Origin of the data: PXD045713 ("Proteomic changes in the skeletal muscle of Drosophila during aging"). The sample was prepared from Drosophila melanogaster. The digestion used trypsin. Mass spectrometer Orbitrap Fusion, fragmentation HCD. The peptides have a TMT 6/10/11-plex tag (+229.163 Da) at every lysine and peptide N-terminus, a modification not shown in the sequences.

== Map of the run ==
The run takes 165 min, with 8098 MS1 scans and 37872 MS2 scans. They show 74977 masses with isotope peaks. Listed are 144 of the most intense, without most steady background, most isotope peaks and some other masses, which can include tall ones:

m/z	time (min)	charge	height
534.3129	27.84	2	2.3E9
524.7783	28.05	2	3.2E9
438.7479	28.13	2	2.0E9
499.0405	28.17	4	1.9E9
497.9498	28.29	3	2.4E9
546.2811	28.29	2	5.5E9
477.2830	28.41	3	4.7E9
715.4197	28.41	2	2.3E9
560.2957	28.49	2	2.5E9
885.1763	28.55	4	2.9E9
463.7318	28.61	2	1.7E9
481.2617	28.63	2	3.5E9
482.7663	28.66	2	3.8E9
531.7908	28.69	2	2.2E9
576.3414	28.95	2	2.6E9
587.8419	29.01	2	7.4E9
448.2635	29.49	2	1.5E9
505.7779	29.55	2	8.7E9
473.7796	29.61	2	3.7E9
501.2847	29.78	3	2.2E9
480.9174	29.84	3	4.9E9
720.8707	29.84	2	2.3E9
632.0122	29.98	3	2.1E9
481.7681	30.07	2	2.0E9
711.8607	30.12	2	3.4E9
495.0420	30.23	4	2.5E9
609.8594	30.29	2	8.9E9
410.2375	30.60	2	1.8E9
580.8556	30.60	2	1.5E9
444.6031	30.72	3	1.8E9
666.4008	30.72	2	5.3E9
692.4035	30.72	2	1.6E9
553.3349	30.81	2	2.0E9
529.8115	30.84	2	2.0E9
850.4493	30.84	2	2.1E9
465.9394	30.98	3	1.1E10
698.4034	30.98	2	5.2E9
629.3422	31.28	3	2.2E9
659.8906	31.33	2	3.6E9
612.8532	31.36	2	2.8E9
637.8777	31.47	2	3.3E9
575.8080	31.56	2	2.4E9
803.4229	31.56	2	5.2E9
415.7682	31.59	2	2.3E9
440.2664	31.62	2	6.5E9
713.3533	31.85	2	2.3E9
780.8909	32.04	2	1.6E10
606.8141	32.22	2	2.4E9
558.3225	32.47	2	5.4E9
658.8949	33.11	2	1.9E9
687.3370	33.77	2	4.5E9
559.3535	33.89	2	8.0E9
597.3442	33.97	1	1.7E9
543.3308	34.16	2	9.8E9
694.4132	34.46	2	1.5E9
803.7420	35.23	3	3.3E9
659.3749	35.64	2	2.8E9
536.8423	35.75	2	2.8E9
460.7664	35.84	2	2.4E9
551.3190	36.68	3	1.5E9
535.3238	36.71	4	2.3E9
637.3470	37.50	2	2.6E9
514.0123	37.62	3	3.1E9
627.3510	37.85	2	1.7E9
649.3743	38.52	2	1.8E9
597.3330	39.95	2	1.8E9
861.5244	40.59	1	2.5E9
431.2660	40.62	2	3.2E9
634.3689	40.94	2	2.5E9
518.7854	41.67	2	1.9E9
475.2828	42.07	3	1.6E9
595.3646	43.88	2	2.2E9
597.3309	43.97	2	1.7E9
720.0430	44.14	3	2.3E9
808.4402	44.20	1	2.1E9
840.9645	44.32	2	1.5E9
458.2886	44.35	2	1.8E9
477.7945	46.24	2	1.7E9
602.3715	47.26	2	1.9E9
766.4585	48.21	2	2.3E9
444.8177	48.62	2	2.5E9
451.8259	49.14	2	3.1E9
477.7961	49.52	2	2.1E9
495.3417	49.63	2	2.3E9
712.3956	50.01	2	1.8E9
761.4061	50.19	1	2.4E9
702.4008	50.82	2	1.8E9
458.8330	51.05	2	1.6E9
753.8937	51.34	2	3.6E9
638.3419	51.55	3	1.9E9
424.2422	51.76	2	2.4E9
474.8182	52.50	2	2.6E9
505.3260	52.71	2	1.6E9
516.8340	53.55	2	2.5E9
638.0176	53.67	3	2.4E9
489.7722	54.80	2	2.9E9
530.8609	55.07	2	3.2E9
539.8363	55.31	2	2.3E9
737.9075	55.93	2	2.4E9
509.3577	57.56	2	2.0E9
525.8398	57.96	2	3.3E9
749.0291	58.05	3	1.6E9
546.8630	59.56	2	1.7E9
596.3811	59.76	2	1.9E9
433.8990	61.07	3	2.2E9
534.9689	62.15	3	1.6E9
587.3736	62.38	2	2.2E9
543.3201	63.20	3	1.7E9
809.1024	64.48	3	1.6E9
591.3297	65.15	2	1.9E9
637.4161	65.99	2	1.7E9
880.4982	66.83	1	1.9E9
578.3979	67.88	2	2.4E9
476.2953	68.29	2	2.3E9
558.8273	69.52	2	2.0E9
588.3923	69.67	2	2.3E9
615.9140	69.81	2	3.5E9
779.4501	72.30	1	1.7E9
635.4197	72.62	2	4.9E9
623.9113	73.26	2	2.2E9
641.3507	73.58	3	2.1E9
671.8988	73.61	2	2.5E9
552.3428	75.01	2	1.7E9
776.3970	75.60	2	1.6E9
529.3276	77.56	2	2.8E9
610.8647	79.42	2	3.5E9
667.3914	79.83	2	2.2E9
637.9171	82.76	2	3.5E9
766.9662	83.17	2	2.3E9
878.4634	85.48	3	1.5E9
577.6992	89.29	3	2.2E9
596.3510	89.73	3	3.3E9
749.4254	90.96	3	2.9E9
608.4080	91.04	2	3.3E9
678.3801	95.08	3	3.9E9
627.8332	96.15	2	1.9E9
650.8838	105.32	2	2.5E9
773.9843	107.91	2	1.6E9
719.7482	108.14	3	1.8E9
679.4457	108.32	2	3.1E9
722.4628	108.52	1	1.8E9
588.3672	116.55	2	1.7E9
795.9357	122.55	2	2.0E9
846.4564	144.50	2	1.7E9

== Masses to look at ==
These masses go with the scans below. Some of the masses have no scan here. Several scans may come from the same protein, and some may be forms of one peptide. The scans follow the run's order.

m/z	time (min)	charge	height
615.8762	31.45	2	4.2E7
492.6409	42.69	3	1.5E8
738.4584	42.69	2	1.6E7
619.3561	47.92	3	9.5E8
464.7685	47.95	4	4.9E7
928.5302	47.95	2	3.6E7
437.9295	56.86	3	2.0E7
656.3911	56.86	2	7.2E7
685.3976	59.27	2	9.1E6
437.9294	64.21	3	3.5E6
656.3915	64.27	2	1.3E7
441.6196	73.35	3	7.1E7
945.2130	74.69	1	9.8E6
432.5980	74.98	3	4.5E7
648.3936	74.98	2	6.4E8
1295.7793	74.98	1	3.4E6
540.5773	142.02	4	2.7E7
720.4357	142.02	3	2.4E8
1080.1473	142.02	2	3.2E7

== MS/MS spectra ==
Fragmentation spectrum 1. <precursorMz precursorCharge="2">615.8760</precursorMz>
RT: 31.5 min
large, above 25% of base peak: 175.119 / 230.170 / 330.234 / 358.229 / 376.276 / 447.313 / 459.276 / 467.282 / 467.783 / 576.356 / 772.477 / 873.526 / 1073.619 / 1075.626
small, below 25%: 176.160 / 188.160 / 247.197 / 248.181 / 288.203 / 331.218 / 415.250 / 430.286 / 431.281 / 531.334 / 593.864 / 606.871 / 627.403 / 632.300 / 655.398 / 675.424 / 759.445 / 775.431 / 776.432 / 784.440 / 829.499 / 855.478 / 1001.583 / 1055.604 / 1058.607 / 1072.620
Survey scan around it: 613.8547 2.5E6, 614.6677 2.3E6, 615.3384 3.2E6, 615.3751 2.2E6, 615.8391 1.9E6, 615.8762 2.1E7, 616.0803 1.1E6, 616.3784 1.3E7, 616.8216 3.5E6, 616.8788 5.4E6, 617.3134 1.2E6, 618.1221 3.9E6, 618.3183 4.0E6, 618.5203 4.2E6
Peptide call: QTPVEAK (prob. 0.99)
Source protein: Bent, isoform I (bt, L0MN91)
Assigned peaks:
y5: 772.477
intact tag: 230.170
b1: 358.229
b2: 459.276
y2: 447.313
y6: 873.526
y1: 376.276
y3: 576.356
a1: 330.234
b5: 784.440
a2: 431.281
precursor-H2O²⁺: 606.871
b4: 655.398
y4: 675.424
b6: 855.478
a4: 627.403
y2-NH3: 430.286

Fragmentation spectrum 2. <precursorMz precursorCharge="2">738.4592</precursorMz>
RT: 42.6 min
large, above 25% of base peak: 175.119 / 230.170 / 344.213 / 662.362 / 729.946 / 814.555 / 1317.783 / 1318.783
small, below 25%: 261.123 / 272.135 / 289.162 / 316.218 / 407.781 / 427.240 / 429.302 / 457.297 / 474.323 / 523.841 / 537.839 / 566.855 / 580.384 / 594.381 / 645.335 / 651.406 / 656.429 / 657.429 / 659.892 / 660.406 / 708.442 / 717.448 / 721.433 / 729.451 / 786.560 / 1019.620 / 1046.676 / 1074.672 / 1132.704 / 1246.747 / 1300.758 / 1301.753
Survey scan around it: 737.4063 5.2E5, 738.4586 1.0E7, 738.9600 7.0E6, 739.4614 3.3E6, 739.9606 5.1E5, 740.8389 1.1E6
Peptide call: NLKPYINR (prob. 0.99)
Source protein: Bent, isoform I (bt, L0MN91)
Assigned peaks:
precursor-NH3²⁺: 729.946
intact tag: 230.170
y5: 662.362
b3: 814.555
y1: 175.119
b1: 344.213
b5²⁺: 537.839
b2: 457.297
a3: 786.560
y6: 1019.620
b6²⁺: 594.381
y7: 1132.704
a2: 429.302
b7²⁺: 651.406
y5-NH3: 645.335
y2-NH3: 272.135
precursor-H2O²⁺: 729.451
b5: 1074.672
y2: 289.162
y7²⁺: 566.855
internal-PY: 261.123
a1: 316.218
a5: 1046.676

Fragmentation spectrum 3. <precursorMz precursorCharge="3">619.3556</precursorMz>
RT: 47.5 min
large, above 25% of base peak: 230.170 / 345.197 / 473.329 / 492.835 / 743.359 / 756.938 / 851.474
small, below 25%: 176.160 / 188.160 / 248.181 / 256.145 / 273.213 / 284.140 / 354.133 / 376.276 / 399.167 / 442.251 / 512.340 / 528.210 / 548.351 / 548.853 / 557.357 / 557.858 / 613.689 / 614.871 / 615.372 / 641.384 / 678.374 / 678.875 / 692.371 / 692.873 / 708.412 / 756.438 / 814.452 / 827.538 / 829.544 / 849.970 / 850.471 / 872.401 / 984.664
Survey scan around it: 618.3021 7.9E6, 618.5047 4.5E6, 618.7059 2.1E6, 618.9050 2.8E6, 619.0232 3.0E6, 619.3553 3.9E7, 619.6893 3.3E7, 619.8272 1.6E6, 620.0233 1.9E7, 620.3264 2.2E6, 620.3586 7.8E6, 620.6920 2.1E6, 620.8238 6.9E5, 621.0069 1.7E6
Peptide call: DPWDEPGKPK (prob. 0.99)
Source protein: Bent, isoform I (bt, L0MN91)
Assigned peaks:
b1: 345.197
intact tag: 230.170
y2: 473.329
y5²⁺: 492.835
b4: 743.359
y6²⁺ iso1: 557.858
y6²⁺: 557.357
y9²⁺: 756.438
y6-H2O²⁺ iso1: 548.853
b5: 872.401
y6-H2O²⁺: 548.351
internal-PWD: 399.167
y5: 984.664
internal-PW-CO: 256.145
y1: 376.276
internal-PGK: 512.340
b8²⁺: 692.371
internal-PW: 284.140
y7²⁺ iso1: 615.372
internal-PWDE: 528.210
y7²⁺: 614.871
b2: 442.251
internal-EPGK: 641.384

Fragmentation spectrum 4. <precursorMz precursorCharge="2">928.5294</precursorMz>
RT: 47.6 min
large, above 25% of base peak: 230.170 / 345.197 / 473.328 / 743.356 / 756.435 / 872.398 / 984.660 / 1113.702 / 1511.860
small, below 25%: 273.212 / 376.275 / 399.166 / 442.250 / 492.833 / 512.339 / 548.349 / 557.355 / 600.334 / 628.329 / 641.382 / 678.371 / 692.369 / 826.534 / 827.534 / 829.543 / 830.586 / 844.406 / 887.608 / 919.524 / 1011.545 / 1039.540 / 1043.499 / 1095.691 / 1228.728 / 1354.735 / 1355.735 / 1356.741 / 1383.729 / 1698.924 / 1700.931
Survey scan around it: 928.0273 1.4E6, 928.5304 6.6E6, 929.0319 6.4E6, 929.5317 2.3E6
The same neutral mass as scan 3, in a different charge state and at about the same time. Recurring here: scan 3's b5, b8²⁺, y1, y2, y5, y5²⁺, y6²⁺ and y9²⁺.
Peptide call: DPWDEPGKPK (prob. 0.99)
Source protein: Bent, isoform I (bt, L0MN91)
Assigned peaks:
b1: 345.197
y2: 473.328
b4: 743.356
intact tag: 230.170
y5: 984.660
y9²⁺: 756.435
y6: 1113.702
y9: 1511.860
b5: 872.398
y5²⁺: 492.833
y6²⁺: 557.355
y6-H2O: 1095.691
a8 iso1: 1356.741
internal-PGK: 512.339
a8: 1355.735
b8²⁺: 692.369
internal-EPGK: 641.382
b8: 1383.729
y4: 887.608
y7: 1228.728
y6-H2O²⁺: 548.349
a3: 600.334
y1: 376.275
internal-PWD: 399.166
b3: 628.329
a5: 844.406
b2: 442.250
y3: 830.586
precursor-H2O²⁺: 919.524

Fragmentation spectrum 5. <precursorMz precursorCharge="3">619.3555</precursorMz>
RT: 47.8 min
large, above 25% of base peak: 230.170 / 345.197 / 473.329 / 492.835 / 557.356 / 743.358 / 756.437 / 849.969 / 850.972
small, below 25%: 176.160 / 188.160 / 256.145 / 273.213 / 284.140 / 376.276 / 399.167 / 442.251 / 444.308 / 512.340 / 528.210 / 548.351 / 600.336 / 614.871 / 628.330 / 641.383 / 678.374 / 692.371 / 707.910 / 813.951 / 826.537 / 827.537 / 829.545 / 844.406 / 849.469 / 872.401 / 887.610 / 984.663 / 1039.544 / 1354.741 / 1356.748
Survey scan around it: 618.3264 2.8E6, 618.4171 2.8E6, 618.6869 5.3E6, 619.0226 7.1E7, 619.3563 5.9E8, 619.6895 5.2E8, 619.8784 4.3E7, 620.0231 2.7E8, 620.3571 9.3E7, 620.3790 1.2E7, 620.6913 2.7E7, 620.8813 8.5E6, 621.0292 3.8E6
Same precursor as scan 3 and at about the same time. Shared peaks include scan 3's b8²⁺, y1, y2, y5, y5²⁺, y6²⁺, y7²⁺ and y9²⁺.
Peptide call: DPWDEPGKPK (prob. 0.99)
Source protein: Bent, isoform I (bt, L0MN91)
Assigned peaks:
b1: 345.197
y2: 473.329
y5²⁺: 492.835
intact tag: 230.170
b4: 743.358
y9²⁺: 756.437
y6²⁺: 557.356
b5: 872.401
y6-H2O²⁺: 548.351
y5: 984.663
b8²⁺: 692.371
internal-PWD: 399.167
y7²⁺: 614.871
internal-PGK: 512.340
y8²⁺: 707.910
internal-PWDE: 528.210
y1: 376.276
internal-PW: 284.140
internal-PW-CO: 256.145
b3: 628.330
internal-EPGK: 641.383
a3: 600.336
a5: 844.406
y4²⁺: 444.308
y4: 887.610
b2: 442.251

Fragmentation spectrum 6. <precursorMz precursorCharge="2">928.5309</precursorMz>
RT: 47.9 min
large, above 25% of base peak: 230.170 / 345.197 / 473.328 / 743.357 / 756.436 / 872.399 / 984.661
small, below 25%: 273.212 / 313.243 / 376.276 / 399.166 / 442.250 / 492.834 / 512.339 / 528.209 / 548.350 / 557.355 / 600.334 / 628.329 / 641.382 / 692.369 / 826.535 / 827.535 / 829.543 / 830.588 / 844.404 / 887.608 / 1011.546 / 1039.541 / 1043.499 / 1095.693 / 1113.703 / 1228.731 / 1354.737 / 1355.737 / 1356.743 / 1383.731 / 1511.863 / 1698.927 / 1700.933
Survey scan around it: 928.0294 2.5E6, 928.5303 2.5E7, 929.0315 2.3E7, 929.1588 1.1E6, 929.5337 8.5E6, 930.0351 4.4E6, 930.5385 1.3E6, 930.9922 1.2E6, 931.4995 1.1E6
Same neutral mass as scan 3, in a different charge state and at about the same time. Shared peaks include that scan's b5, b8²⁺, y1, y2, y5, y5²⁺, y6²⁺ and y9²⁺.
Peptide call: DPWDEPGKPK (prob. 0.99)
Source protein: Bent, isoform I (bt, L0MN91)
Assigned peaks:
b1: 345.197
y2: 473.328
b4: 743.357
intact tag: 230.170
y5: 984.661
y9²⁺: 756.436
b5: 872.399
y6: 1113.703
y9: 1511.863
y5²⁺: 492.834
y6²⁺: 557.355
y6-H2O: 1095.693
internal-PGK: 512.339
a8 iso1: 1356.743
a8: 1355.737
internal-EPGK: 641.382
y4: 887.608
b8²⁺: 692.369
y7: 1228.731
a3: 600.334
b8: 1383.731
y6-H2O²⁺: 548.350
y1: 376.276
b3: 628.329
b2: 442.250
internal-PWD: 399.166
a5: 844.404
y3: 830.588
internal-PWDE: 528.209

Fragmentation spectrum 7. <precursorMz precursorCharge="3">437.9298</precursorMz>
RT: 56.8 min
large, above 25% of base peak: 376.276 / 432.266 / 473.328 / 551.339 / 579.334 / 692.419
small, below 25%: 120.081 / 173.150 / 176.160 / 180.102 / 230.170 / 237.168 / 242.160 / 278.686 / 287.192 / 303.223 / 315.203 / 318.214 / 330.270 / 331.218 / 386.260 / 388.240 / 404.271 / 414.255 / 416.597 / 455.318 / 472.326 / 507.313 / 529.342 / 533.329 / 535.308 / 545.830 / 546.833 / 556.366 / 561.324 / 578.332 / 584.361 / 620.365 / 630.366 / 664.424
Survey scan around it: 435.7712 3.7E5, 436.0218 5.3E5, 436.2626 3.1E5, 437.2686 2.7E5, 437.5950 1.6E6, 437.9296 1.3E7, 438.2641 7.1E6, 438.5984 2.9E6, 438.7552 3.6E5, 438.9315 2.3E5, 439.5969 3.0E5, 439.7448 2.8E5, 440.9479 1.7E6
Peptide call: TTFIM(ox)PK (prob. 0.99)
Source protein: Bent, isoform I (bt, L0MN91)
Assigned peaks:
y2: 473.328
b3: 579.334
b2: 432.266
y1: 376.276
a3: 551.339
b4: 692.419
intact tag: 230.170
b3-H2O: 561.324
precursor-CH4SO³⁺: 416.597
a4: 664.424
immonium F: 120.081
b1: 331.218
b2-H2O: 414.255
y3-CH4SO: 556.366
y2²⁺: 237.168
a2: 404.271
y3: 620.365
a1: 303.223
y2-H2O: 455.318

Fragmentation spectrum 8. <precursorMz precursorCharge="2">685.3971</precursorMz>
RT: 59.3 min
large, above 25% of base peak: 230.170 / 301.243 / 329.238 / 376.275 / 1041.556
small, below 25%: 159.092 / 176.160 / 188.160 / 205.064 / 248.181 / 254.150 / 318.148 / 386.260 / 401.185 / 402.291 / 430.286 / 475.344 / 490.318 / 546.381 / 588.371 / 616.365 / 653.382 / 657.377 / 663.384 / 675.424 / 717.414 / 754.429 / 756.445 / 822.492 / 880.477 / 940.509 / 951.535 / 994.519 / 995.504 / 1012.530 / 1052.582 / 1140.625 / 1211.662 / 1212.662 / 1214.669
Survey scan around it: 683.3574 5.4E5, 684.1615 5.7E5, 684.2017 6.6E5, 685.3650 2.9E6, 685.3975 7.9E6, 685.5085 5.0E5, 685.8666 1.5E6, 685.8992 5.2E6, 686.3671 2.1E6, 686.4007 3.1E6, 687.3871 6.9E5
Peptide call: VTWTYNK (prob. 0.99)
Source protein: Bent, isoform I (bt, L0MN91)
Assigned peaks:
intact tag: 230.170
y1: 376.275
b1: 329.238
y6: 1041.556
a1: 301.243
y4: 754.429
b2: 430.286
y3: 653.382
y2: 490.318
y5: 940.509
b4: 717.414
b3: 616.365
b5: 880.477
a3: 588.371
b6: 994.519
a2: 402.291
immonium W: 159.092

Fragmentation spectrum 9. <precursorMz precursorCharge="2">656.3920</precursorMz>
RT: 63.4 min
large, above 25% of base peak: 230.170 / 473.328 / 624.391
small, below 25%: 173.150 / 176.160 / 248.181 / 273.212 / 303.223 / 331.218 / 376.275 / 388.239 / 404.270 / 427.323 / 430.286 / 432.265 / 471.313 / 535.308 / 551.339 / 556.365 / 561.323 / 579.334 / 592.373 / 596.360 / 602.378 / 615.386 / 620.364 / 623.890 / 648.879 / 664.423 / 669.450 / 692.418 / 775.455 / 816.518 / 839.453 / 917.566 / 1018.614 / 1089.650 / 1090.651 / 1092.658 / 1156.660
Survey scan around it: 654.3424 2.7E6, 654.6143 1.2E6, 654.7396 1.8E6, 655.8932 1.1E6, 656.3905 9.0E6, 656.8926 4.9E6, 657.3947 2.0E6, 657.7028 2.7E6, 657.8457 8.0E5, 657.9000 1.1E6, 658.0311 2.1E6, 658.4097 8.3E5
Same neutral mass as scan 7, at another charge, but 7 min later. The peaks in common include scan 7's b1, b2, b3, b4, y1, y2 and y3.
Peptide call: TTFIM(ox)PK (prob. 0.99)
Source protein: Bent, isoform I (bt, L0MN91)
Assigned peaks:
precursor-CH4SO²⁺: 624.391
y2: 473.328
intact tag: 230.170
y3-CH4SO: 556.365
b4: 692.418
b3: 579.334
a4: 664.423
a3: 551.339
b5-CH4SO: 775.455
b1: 331.218
b2: 432.265
y1: 376.275
y4-CH4SO: 669.450
y6-CH4SO: 917.566
a1: 303.223
y5-CH4SO: 816.518
b5: 839.453
b3-H2O: 561.323
a2: 404.270
y3: 620.364

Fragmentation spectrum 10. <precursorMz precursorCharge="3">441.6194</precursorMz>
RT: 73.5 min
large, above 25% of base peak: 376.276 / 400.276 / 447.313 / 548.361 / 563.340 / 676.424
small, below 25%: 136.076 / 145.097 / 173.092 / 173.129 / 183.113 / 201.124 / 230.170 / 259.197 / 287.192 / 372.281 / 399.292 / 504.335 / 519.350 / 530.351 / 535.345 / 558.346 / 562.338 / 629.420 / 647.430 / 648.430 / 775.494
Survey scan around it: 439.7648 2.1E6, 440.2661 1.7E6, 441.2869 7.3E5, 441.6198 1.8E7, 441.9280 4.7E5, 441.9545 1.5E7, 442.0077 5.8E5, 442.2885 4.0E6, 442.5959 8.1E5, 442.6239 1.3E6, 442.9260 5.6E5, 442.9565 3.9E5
Peptide call: GIYIVTAK (prob. 0.99)
Source protein: Bent, isoform I (bt, L0MN91)
Assigned peaks:
b3: 563.340
b2: 400.276
y3: 548.361
y2: 447.313
y1: 376.276
b4: 676.424
a3: 535.345
a2: 372.281
a4: 648.430
intact tag: 230.170
b1: 287.192
y4: 647.430
immonium Y: 136.076
internal-TA-CO: 145.097
b5: 775.494
y4-H2O: 629.420
y3-H2O: 530.351
internal-VT-CO: 173.129
internal-VT: 201.124
internal-TA: 173.092
internal-VT-H2O: 183.113
a1: 259.197

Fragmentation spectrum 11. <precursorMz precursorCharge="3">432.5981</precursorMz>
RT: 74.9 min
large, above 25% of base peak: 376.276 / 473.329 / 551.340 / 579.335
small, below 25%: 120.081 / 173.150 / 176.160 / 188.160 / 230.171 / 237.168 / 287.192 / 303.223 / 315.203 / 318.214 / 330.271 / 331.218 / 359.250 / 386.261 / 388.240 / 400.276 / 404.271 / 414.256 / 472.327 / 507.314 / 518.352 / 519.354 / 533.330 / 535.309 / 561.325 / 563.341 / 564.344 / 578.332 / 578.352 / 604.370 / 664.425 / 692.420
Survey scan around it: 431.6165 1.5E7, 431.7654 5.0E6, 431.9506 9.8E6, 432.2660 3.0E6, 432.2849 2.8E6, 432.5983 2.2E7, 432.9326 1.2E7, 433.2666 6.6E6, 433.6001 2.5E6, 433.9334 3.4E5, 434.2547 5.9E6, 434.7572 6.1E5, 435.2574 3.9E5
Compared with scan 7, this peptide measures about 16.00 Da lighter. Shared peaks include scan 7's b1, b3, b4, y1, y2 and y2²⁺. Moved by the same mass: scan 7's y3 to 604.370.
Peptide call: TTFIMPK (prob. 0.98)
Source protein: Bent, isoform I (bt, L0MN91)
Assigned peaks:
y2: 473.329
b3: 579.335
y1: 376.276
a3: 551.340
intact tag: 230.171
b4: 692.420
y2²⁺: 237.168
a4: 664.425
b3-H2O: 561.325
b1: 331.218
b2-H2O: 414.256
a2: 404.271
immonium F: 120.081
y3: 604.370
a1: 303.223
y1-NH3: 359.250

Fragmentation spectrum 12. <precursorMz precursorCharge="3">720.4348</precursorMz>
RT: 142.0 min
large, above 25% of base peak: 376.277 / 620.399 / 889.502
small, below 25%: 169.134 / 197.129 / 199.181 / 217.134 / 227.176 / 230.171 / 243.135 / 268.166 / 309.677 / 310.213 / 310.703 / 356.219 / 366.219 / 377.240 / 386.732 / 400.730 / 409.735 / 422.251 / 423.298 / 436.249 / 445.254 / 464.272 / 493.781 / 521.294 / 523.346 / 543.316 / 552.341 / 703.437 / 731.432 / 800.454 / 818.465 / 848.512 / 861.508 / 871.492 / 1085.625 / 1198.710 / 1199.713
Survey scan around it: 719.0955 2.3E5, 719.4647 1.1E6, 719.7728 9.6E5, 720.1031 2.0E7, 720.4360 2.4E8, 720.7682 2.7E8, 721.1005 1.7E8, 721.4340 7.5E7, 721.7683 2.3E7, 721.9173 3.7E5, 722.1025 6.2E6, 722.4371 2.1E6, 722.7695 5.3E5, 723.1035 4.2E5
Peptide call: FSGPISAPVLLEVPFK (prob. 0.99)
Source protein: Bent, isoform I (bt, L0MN91)
Assigned peaks:
y3: 620.399
b7: 889.502
y1: 376.277
internal-PV: 197.129
y2: 523.346
internal-PV-CO: 169.134
internal-PVL: 310.213
b6: 818.465
b3: 521.294
intact tag: 230.171
b5: 731.432
b6-H2O: 800.454
y3²⁺: 310.703
b9: 1085.625
b7-H2O: 871.492
internal-LE: 243.135
internal-LL: 227.176
internal-LL-CO: 199.181
y5: 848.512
a5: 703.437
b2: 464.272
b1: 377.240
a7: 861.508
internal-LLE: 356.219
internal-PVLLE: 552.341
b10 iso1: 1199.713
internal-PVLL: 423.298
b10: 1198.710
internal-GPI: 268.166

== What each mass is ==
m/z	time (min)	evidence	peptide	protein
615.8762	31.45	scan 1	QTPVEAK	Bent, isoform I (L0MN91)
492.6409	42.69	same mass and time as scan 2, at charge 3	NLKPYINR	Bent, isoform I (L0MN91)
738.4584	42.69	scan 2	NLKPYINR	Bent, isoform I (L0MN91)
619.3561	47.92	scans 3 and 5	DPWDEPGKPK	Bent, isoform I (L0MN91)
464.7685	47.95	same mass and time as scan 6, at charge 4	DPWDEPGKPK	Bent, isoform I (L0MN91)
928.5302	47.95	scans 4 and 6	DPWDEPGKPK	Bent, isoform I (L0MN91)
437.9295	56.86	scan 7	TTFIM(ox)PK	Bent, isoform I (L0MN91)
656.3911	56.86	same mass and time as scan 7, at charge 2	TTFIM(ox)PK	Bent, isoform I (L0MN91)
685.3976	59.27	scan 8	VTWTYNK	Bent, isoform I (L0MN91)
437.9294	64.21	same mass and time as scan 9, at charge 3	TTFIM(ox)PK	Bent, isoform I (L0MN91)
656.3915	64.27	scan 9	TTFIM(ox)PK	Bent, isoform I (L0MN91)
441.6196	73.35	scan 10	GIYIVTAK	Bent, isoform I (L0MN91)
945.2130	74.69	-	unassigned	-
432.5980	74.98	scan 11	TTFIMPK	Bent, isoform I (L0MN91)
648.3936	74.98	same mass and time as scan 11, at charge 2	TTFIMPK	Bent, isoform I (L0MN91)
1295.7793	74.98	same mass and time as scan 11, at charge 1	TTFIMPK	Bent, isoform I (L0MN91)
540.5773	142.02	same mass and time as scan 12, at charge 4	FSGPISAPVLLEVPFK	Bent, isoform I (L0MN91)
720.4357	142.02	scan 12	FSGPISAPVLLEVPFK	Bent, isoform I (L0MN91)
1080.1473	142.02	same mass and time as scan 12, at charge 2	FSGPISAPVLLEVPFK	Bent, isoform I (L0MN91)

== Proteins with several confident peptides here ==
- Scans 1, 2, 3, 4, 5, 6, 7, 8, 9, 10, 11 and 12: 7 peptides of Bent, isoform I (bt, L0MN91). These scans cover residues 1946-1961, 1967-1973, 2131-2140, 3132-3139, 3760-3766, 3784-3790 and 3797-3804 of its 8866 residues.